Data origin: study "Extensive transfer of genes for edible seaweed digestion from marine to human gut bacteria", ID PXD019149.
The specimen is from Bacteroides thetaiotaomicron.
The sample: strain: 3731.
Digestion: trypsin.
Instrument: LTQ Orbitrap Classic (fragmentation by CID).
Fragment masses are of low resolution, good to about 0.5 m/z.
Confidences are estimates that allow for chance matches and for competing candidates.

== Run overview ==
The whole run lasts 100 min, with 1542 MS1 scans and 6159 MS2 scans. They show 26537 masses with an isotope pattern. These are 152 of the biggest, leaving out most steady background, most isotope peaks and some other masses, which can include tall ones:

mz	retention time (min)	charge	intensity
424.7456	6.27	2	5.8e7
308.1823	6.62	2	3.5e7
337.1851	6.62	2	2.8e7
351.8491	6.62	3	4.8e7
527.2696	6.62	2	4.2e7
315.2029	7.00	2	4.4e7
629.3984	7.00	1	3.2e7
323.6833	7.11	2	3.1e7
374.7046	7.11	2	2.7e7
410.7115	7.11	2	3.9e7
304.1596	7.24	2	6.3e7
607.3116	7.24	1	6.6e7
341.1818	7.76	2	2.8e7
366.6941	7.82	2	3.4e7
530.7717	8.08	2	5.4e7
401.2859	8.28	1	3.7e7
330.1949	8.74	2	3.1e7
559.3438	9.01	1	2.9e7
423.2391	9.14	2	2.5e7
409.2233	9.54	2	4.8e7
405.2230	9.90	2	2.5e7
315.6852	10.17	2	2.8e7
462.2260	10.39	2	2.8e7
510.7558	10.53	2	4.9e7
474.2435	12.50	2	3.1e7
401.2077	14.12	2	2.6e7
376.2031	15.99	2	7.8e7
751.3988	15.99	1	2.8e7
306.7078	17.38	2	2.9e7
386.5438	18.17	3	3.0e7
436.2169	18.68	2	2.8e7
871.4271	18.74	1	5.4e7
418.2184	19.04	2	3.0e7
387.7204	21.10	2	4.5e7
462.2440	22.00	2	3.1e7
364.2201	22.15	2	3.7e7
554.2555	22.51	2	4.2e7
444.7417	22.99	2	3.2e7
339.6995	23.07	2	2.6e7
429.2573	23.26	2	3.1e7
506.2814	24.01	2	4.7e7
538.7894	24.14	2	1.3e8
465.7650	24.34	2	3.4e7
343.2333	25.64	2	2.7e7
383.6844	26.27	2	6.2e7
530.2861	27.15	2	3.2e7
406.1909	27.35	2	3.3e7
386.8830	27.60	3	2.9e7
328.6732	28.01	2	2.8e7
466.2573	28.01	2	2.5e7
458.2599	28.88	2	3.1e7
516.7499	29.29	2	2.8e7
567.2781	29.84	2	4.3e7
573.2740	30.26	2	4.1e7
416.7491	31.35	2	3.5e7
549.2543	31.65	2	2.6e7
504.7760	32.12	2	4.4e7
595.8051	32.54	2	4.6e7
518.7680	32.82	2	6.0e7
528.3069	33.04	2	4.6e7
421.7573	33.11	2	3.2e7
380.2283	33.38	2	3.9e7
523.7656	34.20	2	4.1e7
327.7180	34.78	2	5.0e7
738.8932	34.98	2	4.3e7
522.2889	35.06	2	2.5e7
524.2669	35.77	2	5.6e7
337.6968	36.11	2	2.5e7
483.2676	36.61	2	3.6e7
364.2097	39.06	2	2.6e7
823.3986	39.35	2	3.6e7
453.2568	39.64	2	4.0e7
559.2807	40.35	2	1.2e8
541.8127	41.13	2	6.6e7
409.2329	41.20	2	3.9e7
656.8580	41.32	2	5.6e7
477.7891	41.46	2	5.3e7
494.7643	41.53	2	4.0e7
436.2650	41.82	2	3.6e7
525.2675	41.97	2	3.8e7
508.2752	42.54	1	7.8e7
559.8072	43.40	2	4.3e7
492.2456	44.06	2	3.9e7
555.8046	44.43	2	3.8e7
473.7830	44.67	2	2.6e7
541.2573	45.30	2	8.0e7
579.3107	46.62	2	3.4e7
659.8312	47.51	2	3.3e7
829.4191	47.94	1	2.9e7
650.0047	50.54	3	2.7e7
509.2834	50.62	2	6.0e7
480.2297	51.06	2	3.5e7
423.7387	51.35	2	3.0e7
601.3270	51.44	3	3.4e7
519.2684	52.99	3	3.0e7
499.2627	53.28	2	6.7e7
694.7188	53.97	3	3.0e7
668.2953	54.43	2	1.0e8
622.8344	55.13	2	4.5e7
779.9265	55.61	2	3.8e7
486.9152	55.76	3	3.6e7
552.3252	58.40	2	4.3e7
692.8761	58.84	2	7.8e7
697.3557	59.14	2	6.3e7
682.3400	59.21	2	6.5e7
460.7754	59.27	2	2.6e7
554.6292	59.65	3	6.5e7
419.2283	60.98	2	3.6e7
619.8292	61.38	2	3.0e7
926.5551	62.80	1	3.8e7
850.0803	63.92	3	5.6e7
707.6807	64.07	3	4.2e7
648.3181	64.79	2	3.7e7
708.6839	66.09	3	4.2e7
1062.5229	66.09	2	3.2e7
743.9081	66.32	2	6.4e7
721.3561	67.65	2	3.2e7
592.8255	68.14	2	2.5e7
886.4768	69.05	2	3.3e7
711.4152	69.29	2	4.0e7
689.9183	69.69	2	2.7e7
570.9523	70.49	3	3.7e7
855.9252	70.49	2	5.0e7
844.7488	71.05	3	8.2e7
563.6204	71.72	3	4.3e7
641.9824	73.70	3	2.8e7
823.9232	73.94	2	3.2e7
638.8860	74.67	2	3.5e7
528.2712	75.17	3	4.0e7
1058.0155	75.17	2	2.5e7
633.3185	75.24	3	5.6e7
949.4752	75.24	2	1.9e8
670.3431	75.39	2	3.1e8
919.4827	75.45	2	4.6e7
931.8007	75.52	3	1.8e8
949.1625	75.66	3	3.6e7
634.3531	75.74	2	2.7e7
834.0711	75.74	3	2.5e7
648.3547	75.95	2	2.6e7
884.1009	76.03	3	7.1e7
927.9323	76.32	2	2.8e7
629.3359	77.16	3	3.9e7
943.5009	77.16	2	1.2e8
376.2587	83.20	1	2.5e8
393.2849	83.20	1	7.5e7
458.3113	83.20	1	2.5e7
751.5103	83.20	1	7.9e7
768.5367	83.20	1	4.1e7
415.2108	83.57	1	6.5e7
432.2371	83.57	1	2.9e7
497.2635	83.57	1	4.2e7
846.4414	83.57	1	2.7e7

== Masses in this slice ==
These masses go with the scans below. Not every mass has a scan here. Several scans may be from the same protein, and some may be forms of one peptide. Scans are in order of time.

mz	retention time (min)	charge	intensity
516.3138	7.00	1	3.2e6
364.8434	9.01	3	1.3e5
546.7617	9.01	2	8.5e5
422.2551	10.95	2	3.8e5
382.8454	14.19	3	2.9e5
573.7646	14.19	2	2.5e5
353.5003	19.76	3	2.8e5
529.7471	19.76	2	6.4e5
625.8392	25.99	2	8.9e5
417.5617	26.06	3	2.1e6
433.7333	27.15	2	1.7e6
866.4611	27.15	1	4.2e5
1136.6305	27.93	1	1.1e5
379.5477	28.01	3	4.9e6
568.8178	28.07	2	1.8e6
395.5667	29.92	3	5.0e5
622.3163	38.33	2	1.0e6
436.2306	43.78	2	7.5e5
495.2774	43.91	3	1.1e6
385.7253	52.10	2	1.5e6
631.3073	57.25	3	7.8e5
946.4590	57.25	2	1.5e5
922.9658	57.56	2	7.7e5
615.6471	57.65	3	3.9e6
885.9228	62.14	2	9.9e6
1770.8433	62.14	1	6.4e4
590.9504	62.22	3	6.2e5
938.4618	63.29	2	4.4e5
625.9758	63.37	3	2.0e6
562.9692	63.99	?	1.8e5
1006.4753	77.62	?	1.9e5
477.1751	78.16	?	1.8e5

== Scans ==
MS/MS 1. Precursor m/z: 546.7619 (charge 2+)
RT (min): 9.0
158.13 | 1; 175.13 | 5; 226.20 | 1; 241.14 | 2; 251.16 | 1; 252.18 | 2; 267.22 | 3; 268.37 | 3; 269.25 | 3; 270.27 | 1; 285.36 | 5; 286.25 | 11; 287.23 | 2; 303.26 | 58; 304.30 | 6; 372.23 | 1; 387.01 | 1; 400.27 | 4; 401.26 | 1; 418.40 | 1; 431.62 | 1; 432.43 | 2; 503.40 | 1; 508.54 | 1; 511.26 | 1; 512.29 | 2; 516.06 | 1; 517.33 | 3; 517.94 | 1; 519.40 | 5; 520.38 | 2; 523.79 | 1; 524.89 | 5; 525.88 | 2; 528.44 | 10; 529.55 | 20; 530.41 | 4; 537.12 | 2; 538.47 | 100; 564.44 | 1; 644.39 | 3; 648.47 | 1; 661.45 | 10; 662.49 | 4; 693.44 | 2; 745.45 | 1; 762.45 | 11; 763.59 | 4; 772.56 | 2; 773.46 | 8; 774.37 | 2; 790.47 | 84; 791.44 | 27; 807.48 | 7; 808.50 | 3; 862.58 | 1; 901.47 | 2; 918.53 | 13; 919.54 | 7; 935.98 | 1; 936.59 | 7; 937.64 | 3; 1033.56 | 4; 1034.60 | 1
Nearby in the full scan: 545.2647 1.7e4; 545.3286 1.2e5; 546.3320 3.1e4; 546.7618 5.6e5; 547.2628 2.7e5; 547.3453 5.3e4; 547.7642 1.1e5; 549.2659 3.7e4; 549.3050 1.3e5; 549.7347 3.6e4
Proposed peptides: {"RENFNEQR": "confident, 99%"}
From: Uncharacterized protein (KHY35_06995, A0A943DTQ6)
Fragment assignments: 175.13 (y1), 303.26 (y2), 807.48 (y6), 936.59 (y7), 286.25 (b2), 400.27 (b3), 661.45 (b5), 790.47 (b6), 918.53 (b7), 285.36 (y2-18), 528.44 (y4-18), 644.39 (b5-17), 773.46 (b6-17), 901.47 (b7-17), 519.40 (a4), 762.45 (a6), 401.26 (b3 iso1), 662.49 (b5 iso1), 774.37 (b6-17 iso1), 791.44 (b6 iso1), 808.50 (y6 iso1), 937.64 (y7 iso1)

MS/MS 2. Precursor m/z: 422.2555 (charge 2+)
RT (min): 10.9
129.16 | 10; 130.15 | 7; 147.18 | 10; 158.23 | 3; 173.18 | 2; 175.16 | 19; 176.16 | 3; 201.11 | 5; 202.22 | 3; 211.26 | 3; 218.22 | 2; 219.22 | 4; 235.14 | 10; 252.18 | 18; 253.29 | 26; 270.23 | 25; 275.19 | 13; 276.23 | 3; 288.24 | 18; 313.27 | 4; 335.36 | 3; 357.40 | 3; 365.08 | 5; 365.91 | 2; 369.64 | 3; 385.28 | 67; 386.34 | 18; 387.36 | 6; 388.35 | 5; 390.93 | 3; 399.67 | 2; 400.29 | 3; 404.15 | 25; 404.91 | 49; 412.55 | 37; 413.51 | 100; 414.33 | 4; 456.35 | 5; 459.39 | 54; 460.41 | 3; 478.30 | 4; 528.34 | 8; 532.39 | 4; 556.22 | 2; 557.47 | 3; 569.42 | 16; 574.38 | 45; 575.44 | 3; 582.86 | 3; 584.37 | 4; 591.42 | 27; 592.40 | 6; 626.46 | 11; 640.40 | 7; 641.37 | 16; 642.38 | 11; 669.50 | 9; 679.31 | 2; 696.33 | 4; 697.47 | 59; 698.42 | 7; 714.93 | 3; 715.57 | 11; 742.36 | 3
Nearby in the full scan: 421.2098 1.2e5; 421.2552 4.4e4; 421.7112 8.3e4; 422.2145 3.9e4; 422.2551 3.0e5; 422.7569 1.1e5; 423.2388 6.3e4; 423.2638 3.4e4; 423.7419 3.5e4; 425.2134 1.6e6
Proposed peptides: {"LRN[+0.9840]AIGAK": "confident, 99%"}
From: Small ribosomal subunit protein uS8 (rpsH, Q8A490)
Fragment assignments: 147.18 (y1), 218.22 (y2), 275.19 (y3), 459.39 (y5), 574.38 (y6), 270.23 (b2), 385.28 (b3), 456.35 (b4), 569.42 (b5), 626.46 (b6), 697.47 (b7), 129.16 (y1-18), 252.18 (b2-18), 253.29 (b2-17), 669.50 (a7), 413.51 (prec-18(2+)), 386.34 (b3 iso1), 460.41 (y5 iso1), 575.44 (y6 iso1), 698.42 (b7 iso1)

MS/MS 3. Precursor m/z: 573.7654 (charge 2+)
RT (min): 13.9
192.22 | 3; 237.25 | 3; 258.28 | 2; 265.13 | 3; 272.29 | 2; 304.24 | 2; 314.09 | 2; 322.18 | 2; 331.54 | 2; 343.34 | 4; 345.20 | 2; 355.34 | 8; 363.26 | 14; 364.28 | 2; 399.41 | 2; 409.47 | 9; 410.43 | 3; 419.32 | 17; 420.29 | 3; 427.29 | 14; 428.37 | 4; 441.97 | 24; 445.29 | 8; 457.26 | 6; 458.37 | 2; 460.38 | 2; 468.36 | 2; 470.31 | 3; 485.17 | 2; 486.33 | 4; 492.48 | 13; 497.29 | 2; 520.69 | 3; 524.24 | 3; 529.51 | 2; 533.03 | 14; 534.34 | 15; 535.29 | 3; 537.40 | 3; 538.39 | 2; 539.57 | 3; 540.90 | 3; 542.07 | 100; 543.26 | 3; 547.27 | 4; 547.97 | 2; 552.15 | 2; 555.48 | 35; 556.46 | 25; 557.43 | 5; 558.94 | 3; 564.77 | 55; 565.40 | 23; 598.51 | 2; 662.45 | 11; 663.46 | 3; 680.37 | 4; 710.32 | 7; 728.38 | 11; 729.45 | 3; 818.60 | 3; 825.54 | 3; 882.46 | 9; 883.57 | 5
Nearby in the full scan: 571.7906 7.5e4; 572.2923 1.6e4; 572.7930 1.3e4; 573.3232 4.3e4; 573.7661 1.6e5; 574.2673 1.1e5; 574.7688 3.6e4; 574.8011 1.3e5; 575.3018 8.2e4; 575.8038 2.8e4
Proposed peptides: {"YTGYKDM[+15.9949]PR": "confident, 99%"}
From: Small ribosomal subunit protein uS8 (rpsH, Q8A490)
Fragment assignments: 272.29 (y2), 419.32 (y3), 534.34 (y4), 662.45 (y5), 825.54 (y6), 882.46 (y7), 441.97 (y7(2+)), 492.48 (y8(2+)), 265.13 (b2), 322.18 (b3), 728.38 (b6), 304.24 (b3-18), 710.32 (b6-18), 237.25 (a2), 457.26 (a4), 564.77 (prec-18(2+)), 420.29 (y3 iso1), 535.29 (y4 iso1), 663.46 (y5 iso1), 729.45 (b6 iso1), 883.57 (y7 iso1)

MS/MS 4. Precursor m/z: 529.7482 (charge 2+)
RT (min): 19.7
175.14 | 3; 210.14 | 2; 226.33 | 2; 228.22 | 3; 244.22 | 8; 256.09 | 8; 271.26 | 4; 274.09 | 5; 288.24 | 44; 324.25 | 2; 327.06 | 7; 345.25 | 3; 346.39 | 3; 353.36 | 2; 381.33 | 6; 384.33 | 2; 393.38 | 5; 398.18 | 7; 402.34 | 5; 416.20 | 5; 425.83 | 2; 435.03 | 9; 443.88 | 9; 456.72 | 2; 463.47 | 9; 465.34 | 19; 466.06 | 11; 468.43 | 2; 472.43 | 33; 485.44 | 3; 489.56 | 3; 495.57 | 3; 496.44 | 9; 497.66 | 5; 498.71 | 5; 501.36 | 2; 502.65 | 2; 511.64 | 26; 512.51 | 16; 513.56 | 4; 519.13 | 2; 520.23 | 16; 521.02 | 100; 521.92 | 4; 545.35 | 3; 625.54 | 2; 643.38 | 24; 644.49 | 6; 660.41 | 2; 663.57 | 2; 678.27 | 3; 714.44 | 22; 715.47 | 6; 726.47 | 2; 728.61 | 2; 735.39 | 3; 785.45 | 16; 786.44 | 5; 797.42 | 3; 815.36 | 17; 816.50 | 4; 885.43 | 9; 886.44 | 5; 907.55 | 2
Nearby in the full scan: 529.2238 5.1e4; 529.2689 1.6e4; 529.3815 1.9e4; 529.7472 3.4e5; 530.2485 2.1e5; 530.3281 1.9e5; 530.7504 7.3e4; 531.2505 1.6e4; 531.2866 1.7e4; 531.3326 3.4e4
Proposed peptides: {"N[+0.9840]GTAAFDHPK": "confident, 99%"}
From: Uncharacterized protein (KHY35_06995, A0A943DTQ6)
Fragment assignments: 244.22 (y2), 381.33 (y3), 496.44 (y4), 643.38 (y5), 714.44 (y6), 785.45 (y7), 393.38 (y7(2+)), 443.88 (y8(2+)), 472.43 (y9(2+)), 274.09 (b3), 345.25 (b4), 416.20 (b5), 678.27 (b7), 815.36 (b8), 463.47 (y9-18(2+)), 256.09 (b3-18), 398.18 (b5-18), 545.35 (b6-18), 797.42 (b8-18), 521.02 (prec-18(2+)), 644.49 (y5 iso1), 715.47 (y6 iso1), 786.44 (y7 iso1), 816.50 (b8 iso1)

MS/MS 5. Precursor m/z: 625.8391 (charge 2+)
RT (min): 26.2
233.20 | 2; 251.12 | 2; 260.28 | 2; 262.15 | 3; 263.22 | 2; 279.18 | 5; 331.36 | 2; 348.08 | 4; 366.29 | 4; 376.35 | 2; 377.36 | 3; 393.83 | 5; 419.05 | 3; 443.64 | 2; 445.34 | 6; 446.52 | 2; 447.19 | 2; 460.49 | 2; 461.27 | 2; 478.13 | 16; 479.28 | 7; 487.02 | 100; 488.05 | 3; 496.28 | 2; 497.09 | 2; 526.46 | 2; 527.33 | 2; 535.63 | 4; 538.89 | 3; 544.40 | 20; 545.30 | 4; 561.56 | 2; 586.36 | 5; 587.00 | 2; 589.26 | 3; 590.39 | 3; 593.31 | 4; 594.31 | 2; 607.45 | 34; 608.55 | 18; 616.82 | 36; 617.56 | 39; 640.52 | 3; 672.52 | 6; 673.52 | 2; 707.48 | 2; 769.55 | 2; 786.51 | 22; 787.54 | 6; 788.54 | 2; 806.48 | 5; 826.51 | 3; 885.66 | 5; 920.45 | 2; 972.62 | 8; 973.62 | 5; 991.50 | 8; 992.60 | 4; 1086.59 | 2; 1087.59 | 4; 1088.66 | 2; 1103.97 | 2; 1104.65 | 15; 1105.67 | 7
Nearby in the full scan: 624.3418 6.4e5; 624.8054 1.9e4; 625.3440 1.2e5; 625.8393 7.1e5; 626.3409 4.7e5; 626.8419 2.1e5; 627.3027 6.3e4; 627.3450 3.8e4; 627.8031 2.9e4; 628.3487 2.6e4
Proposed peptides: {"YDSVNKVNAIK": "confident, 99%"}
From: Small ribosomal subunit protein uS8 (rpsH, Q8A490)
Fragment assignments: 260.28 (y2), 331.36 (y3), 445.34 (y4), 544.40 (y5), 672.52 (y6), 786.51 (y7), 393.83 (y7(2+)), 885.66 (y8), 972.62 (y9), 487.02 (y9(2+)), 279.18 (b2), 366.29 (b3), 707.48 (b6), 806.48 (b7), 920.45 (b8), 991.50 (b9), 1104.65 (b10), 478.13 (y9-18(2+)), 348.08 (b3-18), 447.19 (b4-18), 1086.59 (b10-18), 251.12 (a2), 616.82 (prec-18(2+)), 446.52 (y4 iso1), 545.30 (y5 iso1), 673.52 (y6 iso1), 787.54 (y7 iso1), 992.60 (b9 iso1), 1105.67 (b10 iso1)

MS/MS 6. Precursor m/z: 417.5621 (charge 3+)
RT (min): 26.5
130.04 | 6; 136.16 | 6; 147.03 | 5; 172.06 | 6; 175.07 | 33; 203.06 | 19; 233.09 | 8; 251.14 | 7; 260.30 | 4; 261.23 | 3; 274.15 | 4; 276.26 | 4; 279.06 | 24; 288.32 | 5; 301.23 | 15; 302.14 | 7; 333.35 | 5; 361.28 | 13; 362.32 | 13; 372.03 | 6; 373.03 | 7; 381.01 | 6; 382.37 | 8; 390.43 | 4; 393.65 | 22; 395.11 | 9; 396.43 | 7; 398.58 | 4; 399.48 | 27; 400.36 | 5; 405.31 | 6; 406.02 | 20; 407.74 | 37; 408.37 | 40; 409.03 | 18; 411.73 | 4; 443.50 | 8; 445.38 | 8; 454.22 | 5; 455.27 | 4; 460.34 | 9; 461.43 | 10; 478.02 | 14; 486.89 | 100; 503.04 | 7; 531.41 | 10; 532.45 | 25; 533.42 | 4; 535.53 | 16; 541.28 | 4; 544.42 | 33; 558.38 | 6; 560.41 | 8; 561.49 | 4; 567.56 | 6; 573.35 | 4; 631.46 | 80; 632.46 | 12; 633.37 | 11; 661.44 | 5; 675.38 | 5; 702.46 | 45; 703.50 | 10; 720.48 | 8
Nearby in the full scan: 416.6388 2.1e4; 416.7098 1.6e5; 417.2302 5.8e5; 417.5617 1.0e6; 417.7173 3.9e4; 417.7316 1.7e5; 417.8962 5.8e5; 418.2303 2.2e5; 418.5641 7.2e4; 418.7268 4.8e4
The same neutral mass as scan 5, at another charge and at about the same time. Recurring here: that scan's b2, y2, y4, y7(2+) and y9(2+).
Proposed peptides: {"YDSVNKVNAIK": "confident, 99%"}
From: Small ribosomal subunit protein uS8 (rpsH, Q8A490)
Fragment assignments: 147.03 (y1), 260.30 (y2), 445.38 (y4), 393.65 (y7(2+)), 443.50 (y8(2+)), 486.89 (y9(2+)), 279.06 (b2), 478.02 (y9-18(2+)), 535.53 (y10-18(2+)), 251.14 (a2), 544.42 (y5 or y10(2+))

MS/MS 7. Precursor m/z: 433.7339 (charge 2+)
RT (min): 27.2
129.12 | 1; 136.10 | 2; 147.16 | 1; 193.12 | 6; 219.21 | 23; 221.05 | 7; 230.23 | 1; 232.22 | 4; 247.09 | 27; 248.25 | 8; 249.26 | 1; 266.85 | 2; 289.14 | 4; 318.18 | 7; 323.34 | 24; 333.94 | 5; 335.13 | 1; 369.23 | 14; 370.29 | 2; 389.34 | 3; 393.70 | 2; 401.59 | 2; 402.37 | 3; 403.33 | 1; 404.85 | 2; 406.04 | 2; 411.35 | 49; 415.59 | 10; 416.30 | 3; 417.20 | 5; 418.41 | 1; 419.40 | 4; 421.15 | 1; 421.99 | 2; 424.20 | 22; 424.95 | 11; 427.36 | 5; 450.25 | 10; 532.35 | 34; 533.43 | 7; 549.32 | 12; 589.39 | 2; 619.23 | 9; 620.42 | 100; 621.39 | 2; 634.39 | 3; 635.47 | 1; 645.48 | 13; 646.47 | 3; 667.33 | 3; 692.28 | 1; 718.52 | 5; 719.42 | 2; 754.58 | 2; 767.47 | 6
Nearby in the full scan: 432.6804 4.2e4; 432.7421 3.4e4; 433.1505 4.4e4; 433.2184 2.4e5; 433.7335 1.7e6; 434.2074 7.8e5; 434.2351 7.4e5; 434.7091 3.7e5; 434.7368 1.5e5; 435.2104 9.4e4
Proposed peptides: {"VFAVSDTK": "confident, 99%"}
From: Protein ppBat (BT_1263, Q8A8A4)
Fragment assignments: 450.25 (y4), 549.32 (y5), 620.42 (y6), 767.47 (y7), 247.09 (b2), 318.18 (b3), 417.20 (b4), 619.23 (b6), 532.35 (y5-17), 219.21 (a2), 389.34 (a4), 533.43 (y5-17 iso1), 621.39 (y6 iso1)

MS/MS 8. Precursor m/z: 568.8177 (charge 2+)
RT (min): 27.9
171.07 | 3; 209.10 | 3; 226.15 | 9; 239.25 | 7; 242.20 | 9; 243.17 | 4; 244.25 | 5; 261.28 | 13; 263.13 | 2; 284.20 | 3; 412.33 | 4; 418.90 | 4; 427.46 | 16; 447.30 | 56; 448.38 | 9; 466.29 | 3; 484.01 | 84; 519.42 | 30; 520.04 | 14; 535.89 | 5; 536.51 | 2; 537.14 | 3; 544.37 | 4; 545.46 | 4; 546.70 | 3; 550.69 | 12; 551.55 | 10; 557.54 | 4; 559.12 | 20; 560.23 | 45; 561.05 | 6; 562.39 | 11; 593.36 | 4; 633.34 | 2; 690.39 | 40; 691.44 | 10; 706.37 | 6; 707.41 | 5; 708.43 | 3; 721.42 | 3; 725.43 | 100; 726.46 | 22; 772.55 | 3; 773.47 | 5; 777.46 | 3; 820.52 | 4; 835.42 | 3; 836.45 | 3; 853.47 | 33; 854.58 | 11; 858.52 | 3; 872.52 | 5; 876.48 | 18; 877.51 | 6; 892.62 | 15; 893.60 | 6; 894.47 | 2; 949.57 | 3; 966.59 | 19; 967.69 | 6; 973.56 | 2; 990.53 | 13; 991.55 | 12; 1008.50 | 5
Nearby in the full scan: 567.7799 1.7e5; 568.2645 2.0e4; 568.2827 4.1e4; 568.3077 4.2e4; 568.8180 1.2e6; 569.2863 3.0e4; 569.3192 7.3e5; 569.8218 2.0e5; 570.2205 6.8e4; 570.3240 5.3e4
Proposed peptides: {"VALKYDSVNK": "confident, 99%"}
From: Small ribosomal subunit protein uS8 (rpsH, Q8A490)
Fragment assignments: 261.28 (y2), 447.30 (y4), 562.39 (y5), 725.43 (y6), 853.47 (y7), 427.46 (y7(2+)), 966.59 (y8), 484.01 (y8(2+)), 519.42 (y9(2+)), 171.07 (b2), 284.20 (b3), 412.33 (b4), 690.39 (b6), 777.46 (b7), 876.48 (b8), 990.53 (b9), 244.25 (y2-17), 544.37 (y5-18), 835.42 (y7-18), 836.45 (y7-17), 949.57 (y8-17), 858.52 (b8-18), 973.56 (b9-17), 560.23 (prec-18(2+)), 448.38 (y4 iso1), 691.44 (b6 iso1), 726.46 (y6 iso1), 854.58 (y7 iso1), 877.51 (b8 iso1), 967.69 (y8 iso1)

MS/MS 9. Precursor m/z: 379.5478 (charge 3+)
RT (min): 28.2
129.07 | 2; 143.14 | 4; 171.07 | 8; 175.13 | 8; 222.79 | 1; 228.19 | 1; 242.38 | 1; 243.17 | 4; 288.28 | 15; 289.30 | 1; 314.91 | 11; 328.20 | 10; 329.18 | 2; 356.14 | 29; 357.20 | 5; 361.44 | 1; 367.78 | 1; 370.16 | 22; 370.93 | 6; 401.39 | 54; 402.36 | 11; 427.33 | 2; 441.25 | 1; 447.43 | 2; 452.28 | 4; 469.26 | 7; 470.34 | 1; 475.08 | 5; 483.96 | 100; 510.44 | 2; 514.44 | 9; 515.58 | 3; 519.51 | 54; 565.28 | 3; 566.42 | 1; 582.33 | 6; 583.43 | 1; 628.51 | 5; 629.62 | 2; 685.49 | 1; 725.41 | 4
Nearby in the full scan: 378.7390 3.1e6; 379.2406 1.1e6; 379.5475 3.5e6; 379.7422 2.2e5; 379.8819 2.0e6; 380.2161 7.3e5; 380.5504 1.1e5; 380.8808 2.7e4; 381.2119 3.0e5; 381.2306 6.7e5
The same neutral mass as scan 8, in a different charge state and at about the same time. Recurring here: scan 8's b2, y6, y7(2+), y8(2+) and y9(2+).
Proposed peptides: {"VALKYDSVNK": "confident, 99%"}
From: Small ribosomal subunit protein uS8 (rpsH, Q8A490)
Fragment assignments: 725.41 (y6), 427.33 (y7(2+)), 483.96 (y8(2+)), 519.51 (y9(2+)), 171.07 (b2), 288.28 (b5(2+)), 129.07 (y1-18), 243.17 (y2-18), 143.14 (a2)

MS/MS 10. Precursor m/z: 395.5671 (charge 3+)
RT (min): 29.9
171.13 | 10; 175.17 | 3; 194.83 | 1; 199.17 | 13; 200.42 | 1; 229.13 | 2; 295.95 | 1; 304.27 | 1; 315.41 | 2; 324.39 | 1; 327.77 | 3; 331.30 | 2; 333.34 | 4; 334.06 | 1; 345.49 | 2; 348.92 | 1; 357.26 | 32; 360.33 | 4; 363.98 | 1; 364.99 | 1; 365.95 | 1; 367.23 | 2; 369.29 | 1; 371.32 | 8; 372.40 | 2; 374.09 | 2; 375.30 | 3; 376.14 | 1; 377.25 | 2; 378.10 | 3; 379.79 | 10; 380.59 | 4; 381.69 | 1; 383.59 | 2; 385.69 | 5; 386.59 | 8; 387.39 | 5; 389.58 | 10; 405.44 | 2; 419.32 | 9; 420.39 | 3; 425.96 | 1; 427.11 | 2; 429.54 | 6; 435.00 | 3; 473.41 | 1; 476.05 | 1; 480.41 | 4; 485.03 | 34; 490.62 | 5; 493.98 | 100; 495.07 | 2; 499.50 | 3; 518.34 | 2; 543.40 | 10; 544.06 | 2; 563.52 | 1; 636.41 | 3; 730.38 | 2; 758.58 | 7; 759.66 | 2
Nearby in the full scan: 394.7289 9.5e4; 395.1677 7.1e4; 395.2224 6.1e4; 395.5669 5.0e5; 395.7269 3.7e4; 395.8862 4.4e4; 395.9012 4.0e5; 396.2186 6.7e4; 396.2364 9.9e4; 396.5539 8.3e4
Proposed peptides: {"VVEVPASN[+0.9840]LKK": "probable, 90%"}
From: Small ribosomal subunit protein uS8 (rpsH, Q8A490)
Fragment assignments: 758.58 (y7), 379.79 (y7(2+)), 429.54 (y8(2+)), 493.98 (y9(2+)), 543.40 (y10(2+)), 199.17 (b2), 427.11 (b4), 171.13 (a2), 371.32 (y3-17 or y7-17(2+)), 389.58 (prec-18(3+)), 759.66 (y7 iso1)

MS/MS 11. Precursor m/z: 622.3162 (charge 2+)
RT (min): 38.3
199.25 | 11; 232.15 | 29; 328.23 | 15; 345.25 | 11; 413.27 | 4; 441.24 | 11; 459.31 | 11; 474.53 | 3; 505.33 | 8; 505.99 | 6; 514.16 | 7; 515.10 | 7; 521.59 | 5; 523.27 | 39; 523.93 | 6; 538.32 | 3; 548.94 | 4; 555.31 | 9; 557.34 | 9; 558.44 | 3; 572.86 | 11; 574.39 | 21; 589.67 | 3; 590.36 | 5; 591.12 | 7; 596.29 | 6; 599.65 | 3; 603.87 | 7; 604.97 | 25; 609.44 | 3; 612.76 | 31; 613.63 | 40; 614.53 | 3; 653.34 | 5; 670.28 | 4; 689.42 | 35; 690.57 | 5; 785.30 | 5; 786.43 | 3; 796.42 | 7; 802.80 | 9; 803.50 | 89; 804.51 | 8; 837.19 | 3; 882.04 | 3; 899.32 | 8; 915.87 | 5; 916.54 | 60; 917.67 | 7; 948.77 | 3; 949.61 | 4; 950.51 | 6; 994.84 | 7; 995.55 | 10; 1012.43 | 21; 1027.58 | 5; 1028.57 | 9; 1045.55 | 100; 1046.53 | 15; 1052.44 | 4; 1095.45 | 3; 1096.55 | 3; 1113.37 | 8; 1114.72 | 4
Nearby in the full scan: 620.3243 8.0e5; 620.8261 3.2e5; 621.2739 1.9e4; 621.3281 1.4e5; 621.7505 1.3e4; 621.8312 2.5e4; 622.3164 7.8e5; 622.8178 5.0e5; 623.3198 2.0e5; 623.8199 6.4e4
Proposed peptides: {"VVELNDN[+0.9840]NIGR": "probable, 90%", "VVELNDNN[+0.9840]IGR": "unlikely, 10%"}
Same sequence; the site is what is uncertain.
From: Alkyl hydroperoxide reductase C (BT_2812, Q8A3Z2)
Fragment assignments under the best match: 232.15 (y2), 345.25 (y3), 459.31 (y4), 574.39 (y5), 689.42 (y6), 803.50 (y7), 916.54 (y8), 1045.55 (y9), 523.27 (y9(2+)), 572.86 (y10(2+)), 199.25 (b2), 328.23 (b3), 441.24 (b4), 555.31 (b5), 670.28 (b6), 1012.43 (b9), 557.34 (y5-17), 1027.58 (y9-18), 1028.57 (y9-17), 538.32 (b5-17), 653.34 (b6-17), 995.55 (b9-17), 1052.44 (b10-17), 413.27 (a4), 613.63 (prec-18(2+)), 558.44 (y5-17 iso1), 690.57 (y6 iso1), 804.51 (y7 iso1), 917.67 (y8 iso1), 1046.53 (y9 iso1)

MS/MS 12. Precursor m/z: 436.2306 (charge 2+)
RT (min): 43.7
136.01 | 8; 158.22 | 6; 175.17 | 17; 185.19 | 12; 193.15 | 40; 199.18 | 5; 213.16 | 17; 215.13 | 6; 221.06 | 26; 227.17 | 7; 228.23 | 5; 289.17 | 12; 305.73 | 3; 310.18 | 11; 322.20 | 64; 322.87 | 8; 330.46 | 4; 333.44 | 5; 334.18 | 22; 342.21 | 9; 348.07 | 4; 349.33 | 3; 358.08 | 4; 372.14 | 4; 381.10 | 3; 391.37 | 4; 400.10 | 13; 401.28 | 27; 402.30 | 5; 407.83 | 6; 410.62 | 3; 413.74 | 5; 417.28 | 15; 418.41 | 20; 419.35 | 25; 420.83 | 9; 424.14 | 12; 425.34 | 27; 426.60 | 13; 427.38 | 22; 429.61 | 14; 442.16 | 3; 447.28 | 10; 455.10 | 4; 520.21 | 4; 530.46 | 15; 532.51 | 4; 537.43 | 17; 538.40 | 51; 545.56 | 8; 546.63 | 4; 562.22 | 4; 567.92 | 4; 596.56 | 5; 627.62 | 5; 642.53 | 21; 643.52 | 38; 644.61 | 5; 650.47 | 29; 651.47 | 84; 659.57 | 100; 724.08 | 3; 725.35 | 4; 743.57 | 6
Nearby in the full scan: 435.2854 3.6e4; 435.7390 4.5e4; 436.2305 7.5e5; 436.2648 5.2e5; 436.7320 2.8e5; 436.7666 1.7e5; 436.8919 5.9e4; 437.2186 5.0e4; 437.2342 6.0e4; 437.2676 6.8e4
Proposed peptides: {"GYILN[+0.9840]YK": "confident, 99%"}
From: Small ribosomal subunit protein uS8 (rpsH, Q8A490)
Fragment assignments: 310.18 (y2), 425.34 (y3), 538.40 (y4), 651.47 (y5), 221.06 (b2), 334.18 (b3), 447.28 (b4), 562.22 (b5), 725.35 (b6), 193.15 (a2), 427.38 (prec-18(2+)), 136.01 (Y immonium)

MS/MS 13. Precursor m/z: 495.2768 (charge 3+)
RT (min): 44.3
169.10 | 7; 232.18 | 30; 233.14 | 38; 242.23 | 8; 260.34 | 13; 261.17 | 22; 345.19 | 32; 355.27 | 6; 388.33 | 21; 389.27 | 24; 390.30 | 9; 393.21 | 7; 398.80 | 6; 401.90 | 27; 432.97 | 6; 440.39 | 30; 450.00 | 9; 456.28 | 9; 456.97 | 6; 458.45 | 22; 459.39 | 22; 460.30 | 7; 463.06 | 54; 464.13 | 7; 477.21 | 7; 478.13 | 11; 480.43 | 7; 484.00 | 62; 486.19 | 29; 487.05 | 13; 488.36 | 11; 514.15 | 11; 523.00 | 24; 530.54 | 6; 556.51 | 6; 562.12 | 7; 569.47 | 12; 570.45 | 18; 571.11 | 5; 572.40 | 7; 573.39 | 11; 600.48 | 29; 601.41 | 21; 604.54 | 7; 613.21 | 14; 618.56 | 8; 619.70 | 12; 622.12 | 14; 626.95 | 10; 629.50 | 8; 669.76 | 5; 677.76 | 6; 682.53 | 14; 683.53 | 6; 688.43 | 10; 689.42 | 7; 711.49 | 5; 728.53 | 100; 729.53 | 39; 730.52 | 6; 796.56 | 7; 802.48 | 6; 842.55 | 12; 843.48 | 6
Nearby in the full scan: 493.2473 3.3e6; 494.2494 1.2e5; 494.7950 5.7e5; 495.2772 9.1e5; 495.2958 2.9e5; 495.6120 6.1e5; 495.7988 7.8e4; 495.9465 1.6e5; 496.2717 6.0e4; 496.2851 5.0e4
Against scan 11, the neutral mass is about 240.19 Da heavier. Shared peaks include that scan's y2, y3, y4, y9(2+) and y10(2+).
Proposed peptides: {"IKVVELNDNNIGR": "confident, 99%"}
From: Alkyl hydroperoxide reductase C (BT_2812, Q8A3Z2)
Fragment assignments: 232.18 (y2), 345.19 (y3), 459.39 (y4), 573.39 (y5), 688.43 (y6), 802.48 (y7), 401.90 (y7(2+)), 458.45 (y8(2+)), 523.00 (y9(2+)), 572.40 (y10(2+)), 622.12 (y11(2+)), 242.23 (b2), 440.39 (b4), 569.47 (b5), 682.53 (b6), 796.56 (b7), 398.80 (b7(2+)), 456.28 (b8(2+)), 570.45 (b10(2+)), 626.95 (b11(2+)), 460.30 (y4 iso1), 683.53 (b6 iso1)

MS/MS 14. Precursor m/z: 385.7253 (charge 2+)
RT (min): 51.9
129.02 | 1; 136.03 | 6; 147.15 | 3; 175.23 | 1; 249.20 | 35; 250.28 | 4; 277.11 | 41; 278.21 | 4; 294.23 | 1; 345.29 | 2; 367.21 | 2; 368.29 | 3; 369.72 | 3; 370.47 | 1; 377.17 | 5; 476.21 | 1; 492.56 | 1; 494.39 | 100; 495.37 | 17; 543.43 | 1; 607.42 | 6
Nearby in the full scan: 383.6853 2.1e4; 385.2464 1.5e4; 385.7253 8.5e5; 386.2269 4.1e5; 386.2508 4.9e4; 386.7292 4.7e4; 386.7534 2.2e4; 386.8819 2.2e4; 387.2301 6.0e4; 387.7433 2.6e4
Proposed peptides: no reliable match

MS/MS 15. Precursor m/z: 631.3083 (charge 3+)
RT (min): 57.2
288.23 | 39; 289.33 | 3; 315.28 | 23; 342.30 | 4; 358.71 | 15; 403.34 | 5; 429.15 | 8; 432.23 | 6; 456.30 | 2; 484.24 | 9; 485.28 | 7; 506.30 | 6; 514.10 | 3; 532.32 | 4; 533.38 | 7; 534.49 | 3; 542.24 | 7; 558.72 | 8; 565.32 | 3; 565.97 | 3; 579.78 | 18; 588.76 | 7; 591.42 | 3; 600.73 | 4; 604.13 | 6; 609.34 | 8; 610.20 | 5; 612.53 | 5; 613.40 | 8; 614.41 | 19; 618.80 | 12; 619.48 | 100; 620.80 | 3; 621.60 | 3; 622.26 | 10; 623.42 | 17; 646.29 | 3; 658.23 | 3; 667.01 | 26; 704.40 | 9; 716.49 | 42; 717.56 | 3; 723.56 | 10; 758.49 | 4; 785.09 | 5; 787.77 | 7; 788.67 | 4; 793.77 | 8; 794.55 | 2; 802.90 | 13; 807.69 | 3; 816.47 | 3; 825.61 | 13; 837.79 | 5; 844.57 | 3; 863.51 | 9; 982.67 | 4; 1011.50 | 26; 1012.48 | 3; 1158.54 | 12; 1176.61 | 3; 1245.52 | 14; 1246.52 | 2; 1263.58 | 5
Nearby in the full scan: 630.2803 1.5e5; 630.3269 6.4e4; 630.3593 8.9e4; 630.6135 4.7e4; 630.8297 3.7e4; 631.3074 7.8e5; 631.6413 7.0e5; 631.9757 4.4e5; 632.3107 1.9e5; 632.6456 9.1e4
Proposed peptides: {"ELGM[+15.9949]LPDKEFSPEDIR": "confident, 98%"}
From: Uncharacterized protein (BatF92_03440, A0A0P0F0F1)
Fragment assignments: 288.23 (y2), 403.34 (y3), 532.32 (y4), 315.28 (y5(2+)), 716.49 (y6), 358.71 (y6(2+)), 863.51 (y7), 667.01 (y11(2+)), 723.56 (y12(2+)), 825.61 (y14(2+)), 1176.61 (b10), 1263.58 (b11), 802.90 (b14(2+)), 609.34 (y10-18(2+)), 429.15 (b4-18), 542.24 (b5-18), 1011.50 (b9-18), 1158.54 (b10-18), 579.78 (b10-18(2+)), 623.42 (b11-18(2+)), 717.56 (y6 iso1), 1012.48 (b9-18 iso1)

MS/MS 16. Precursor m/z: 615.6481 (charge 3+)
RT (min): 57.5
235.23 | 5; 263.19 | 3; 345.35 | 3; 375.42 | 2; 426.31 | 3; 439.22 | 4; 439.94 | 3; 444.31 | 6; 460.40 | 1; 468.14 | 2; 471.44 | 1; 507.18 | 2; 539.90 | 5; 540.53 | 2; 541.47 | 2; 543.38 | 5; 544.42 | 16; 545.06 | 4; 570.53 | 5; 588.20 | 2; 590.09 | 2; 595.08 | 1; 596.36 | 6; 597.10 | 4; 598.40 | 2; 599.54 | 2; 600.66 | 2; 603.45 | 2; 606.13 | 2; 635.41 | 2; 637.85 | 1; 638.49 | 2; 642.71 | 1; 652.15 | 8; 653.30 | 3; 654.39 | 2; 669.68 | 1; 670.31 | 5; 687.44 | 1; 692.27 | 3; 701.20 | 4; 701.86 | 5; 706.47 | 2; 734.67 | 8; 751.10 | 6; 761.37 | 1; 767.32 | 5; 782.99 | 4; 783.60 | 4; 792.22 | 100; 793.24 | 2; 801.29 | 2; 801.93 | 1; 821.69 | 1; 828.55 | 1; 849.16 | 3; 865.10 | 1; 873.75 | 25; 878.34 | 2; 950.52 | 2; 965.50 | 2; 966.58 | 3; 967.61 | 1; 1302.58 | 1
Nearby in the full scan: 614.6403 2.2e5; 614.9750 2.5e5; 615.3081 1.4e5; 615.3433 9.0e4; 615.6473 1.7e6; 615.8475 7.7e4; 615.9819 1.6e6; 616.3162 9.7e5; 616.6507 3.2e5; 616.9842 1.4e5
Proposed peptides: {"VYDEFIKEDYVVTPK": "confident, 99%"}
From: Uncharacterized protein (KHY35_06995, A0A943DTQ6)
Fragment assignments: 345.35 (y3), 444.31 (y4), 543.38 (y5), 706.47 (y6), 950.52 (y8), 539.90 (y9(2+)), 596.36 (y10(2+)), 734.67 (y12(2+)), 792.22 (y13(2+)), 873.75 (y14(2+)), 263.19 (b2), 767.32 (b6), 570.53 (b9(2+)), 1302.58 (b10), 751.10 (b12(2+)), 426.31 (y4-18), 782.99 (y13-18(2+)), 439.22 (b7-18(2+)), 235.23 (a2)

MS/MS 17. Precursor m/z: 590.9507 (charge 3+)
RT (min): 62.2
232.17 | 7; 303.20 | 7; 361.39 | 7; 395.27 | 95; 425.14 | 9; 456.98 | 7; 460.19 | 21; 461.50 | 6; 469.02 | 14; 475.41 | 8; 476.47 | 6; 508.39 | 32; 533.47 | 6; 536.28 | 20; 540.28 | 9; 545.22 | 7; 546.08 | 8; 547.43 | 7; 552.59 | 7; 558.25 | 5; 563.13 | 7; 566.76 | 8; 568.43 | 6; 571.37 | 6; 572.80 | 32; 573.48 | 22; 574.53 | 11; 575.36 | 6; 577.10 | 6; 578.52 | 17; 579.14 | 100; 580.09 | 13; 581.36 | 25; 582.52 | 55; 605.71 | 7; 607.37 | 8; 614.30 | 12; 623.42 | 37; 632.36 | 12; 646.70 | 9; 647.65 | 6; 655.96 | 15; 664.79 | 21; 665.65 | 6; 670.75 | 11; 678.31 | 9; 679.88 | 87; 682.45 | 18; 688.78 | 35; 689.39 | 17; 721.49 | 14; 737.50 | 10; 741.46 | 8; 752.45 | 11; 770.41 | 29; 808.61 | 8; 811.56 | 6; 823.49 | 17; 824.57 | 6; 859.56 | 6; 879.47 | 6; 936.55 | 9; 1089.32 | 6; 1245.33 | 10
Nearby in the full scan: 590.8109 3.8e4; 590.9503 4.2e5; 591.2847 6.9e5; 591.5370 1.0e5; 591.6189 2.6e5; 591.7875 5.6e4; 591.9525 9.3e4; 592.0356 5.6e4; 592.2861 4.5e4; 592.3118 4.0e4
Proposed peptides: {"ESLLDSDVTESSLYGR": "confident, 99%"}
From: Uncharacterized protein (KHY35_06995, A0A943DTQ6)
Fragment assignments: 232.17 (y2), 395.27 (y3), 508.39 (y4), 682.45 (y6), 811.56 (y7), 456.98 (y8(2+)), 607.37 (y11(2+)), 664.79 (y12(2+)), 721.49 (y13(2+)), 558.25 (b5), 859.56 (b8), 632.36 (b12(2+)), 688.78 (b13(2+)), 770.41 (b14(2+)), 655.96 (y12-18(2+)), 540.28 (b5-18), 536.28 (b10-18(2+)), 623.42 (b12-18(2+)), 679.88 (b13-18(2+))

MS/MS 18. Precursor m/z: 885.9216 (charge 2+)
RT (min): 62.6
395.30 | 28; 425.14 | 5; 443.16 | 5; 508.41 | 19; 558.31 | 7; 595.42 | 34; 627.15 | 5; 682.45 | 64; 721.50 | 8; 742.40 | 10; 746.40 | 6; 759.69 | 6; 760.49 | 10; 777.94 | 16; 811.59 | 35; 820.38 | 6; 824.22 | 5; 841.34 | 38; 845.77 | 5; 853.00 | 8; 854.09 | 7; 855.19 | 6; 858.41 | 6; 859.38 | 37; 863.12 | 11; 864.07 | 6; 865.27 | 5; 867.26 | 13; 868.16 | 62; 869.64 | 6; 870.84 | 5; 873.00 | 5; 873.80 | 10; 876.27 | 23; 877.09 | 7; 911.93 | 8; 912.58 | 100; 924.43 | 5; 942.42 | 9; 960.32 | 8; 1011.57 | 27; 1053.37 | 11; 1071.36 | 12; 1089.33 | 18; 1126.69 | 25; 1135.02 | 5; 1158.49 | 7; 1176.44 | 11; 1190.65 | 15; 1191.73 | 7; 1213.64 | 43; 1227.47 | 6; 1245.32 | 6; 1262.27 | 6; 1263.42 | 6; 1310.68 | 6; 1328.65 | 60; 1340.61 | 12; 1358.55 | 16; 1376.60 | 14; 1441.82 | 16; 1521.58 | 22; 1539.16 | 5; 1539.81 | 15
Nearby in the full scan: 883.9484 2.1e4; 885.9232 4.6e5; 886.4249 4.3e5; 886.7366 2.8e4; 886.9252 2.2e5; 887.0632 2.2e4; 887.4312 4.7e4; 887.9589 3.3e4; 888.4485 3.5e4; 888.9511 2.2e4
The same neutral mass as scan 17, at another charge and at about the same time. Recurring here: that scan's b5, b8, y3, y4, y6, y7 and y13(2+).
Proposed peptides: {"ESLLDSDVTESSLYGR": "confident, 99%"}
From: Uncharacterized protein (KHY35_06995, A0A943DTQ6)
Fragment assignments: 395.30 (y3), 508.41 (y4), 595.42 (y5), 682.45 (y6), 811.59 (y7), 912.58 (y8), 1011.57 (y9), 1126.69 (y10), 1213.64 (y11), 1328.65 (y12), 1441.82 (y13), 721.50 (y13(2+)), 777.94 (y14(2+)), 558.31 (b5), 760.49 (b7), 859.38 (b8), 1376.60 (b13), 1539.81 (b14), 1310.68 (y12-18), 742.40 (b7-18), 1158.49 (b11-18)

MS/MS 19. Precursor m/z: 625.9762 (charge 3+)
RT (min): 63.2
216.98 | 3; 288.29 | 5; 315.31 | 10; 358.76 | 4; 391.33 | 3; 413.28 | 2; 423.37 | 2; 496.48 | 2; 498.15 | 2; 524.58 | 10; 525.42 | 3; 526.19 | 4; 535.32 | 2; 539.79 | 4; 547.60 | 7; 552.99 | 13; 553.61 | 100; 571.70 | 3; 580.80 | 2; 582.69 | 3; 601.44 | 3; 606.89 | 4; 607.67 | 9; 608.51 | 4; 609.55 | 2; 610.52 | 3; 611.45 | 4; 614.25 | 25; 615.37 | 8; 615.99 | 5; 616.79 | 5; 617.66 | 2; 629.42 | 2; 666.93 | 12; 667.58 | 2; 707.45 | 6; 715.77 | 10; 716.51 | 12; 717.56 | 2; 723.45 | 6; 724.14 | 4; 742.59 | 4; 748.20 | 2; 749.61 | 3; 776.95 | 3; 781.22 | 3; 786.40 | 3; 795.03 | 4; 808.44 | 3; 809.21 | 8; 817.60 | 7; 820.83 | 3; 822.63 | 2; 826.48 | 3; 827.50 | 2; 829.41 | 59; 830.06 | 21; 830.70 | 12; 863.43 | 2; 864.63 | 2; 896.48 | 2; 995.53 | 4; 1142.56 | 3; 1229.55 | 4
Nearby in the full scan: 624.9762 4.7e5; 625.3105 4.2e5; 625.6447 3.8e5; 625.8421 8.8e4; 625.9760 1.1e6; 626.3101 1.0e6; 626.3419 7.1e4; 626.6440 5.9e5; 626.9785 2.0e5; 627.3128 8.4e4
Compared with scan 15, the neutral mass is about 16.00 Da lighter. Recurring here: scan 15's y2, y5(2+), y6, y7, y11(2+) and y12(2+). Moved by the same mass, divided by the ion's charge: that scan's b14(2+) to 795.03, y14(2+) to 817.60.
Proposed peptides: {"ELGMLPDKEFSPEDIR": "confident, 99%"}
From: Uncharacterized protein (BatF92_03440, A0A0P0F0F1)
Fragment assignments: 288.29 (y2), 629.42 (y5), 315.31 (y5(2+)), 716.51 (y6), 863.43 (y7), 666.93 (y11(2+)), 723.45 (y12(2+)), 817.60 (y14(2+)), 795.03 (b14(2+)), 995.53 (b9-18), 1142.56 (b10-18), 1229.55 (b11-18), 717.56 (y6 iso1)

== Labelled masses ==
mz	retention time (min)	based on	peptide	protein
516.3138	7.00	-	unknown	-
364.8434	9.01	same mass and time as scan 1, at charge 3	RENFNEQR	Uncharacterized protein (A0A943DTQ6)
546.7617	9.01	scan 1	RENFNEQR	Uncharacterized protein (A0A943DTQ6)
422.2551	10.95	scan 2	LRN[+0.9840]AIGAK	rpsH
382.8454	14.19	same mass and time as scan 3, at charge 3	YTGYKDM[+15.9949]PR	rpsH
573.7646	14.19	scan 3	YTGYKDM[+15.9949]PR	rpsH
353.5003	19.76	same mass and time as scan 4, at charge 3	N[+0.9840]GTAAFDHPK	Uncharacterized protein (A0A943DTQ6)
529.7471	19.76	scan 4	N[+0.9840]GTAAFDHPK	Uncharacterized protein (A0A943DTQ6)
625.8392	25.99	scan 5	YDSVNKVNAIK	rpsH
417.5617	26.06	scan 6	YDSVNKVNAIK	rpsH
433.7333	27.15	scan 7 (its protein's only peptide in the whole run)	VFAVSDTK	BT_1263 (rests on one peptide)
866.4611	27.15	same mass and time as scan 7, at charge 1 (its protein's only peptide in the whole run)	VFAVSDTK	BT_1263 (rests on one peptide)
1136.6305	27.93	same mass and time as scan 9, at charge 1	VALKYDSVNK	rpsH
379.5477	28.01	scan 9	VALKYDSVNK	rpsH
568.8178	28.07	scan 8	VALKYDSVNK	rpsH
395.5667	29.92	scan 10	VVEVPASN[+0.9840]LKK	rpsH
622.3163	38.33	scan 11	VVELNDN[+0.9840]NIGR (site uncertain)	Alkyl hydroperoxide reductase C (Q8A3Z2)
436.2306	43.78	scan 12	GYILN[+0.9840]YK	rpsH
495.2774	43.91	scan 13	IKVVELNDNNIGR	Alkyl hydroperoxide reductase C (Q8A3Z2)
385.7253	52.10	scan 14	unknown	-
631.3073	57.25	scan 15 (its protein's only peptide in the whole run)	ELGM[+15.9949]LPDKEFSPEDIR	Uncharacterized protein (A0A0P0F0F1) (rests on one peptide)
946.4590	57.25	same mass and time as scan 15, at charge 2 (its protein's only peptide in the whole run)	ELGM[+15.9949]LPDKEFSPEDIR	Uncharacterized protein (A0A0P0F0F1) (rests on one peptide)
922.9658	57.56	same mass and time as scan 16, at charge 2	VYDEFIKEDYVVTPK	Uncharacterized protein (A0A943DTQ6)
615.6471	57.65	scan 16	VYDEFIKEDYVVTPK	Uncharacterized protein (A0A943DTQ6)
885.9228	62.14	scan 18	ESLLDSDVTESSLYGR	Uncharacterized protein (A0A943DTQ6)
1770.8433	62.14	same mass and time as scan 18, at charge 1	ESLLDSDVTESSLYGR	Uncharacterized protein (A0A943DTQ6)
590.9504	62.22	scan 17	ESLLDSDVTESSLYGR	Uncharacterized protein (A0A943DTQ6)
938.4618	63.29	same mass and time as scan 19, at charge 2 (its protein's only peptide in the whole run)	ELGMLPDKEFSPEDIR	Uncharacterized protein (A0A0P0F0F1) (rests on one peptide)
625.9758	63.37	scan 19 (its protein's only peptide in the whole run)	ELGMLPDKEFSPEDIR	Uncharacterized protein (A0A0P0F0F1) (rests on one peptide)
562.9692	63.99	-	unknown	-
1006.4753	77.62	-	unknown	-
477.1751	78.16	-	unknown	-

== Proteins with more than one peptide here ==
- Scans 1, 4, 16, 17 and 18: 4 peptides of Uncharacterized protein (KHY35_06995, A0A943DTQ6). These scans cover residues 102-117, 137-154 and 156-170 of its 173 residues.
- Scans 2, 3, 5, 6, 8, 9, 10 and 12: 6 peptides of Small ribosomal subunit protein uS8 (rpsH, Q8A490). These scans cover residues 12-19, 22-32, 42-48, 60-74 and 87-95 of its 131 residues.
- Scans 11 and 13: 2 peptides of Alkyl hydroperoxide reductase C (BT_2812, Q8A3Z2). These scans cover residues 132-144 of its 188 residues.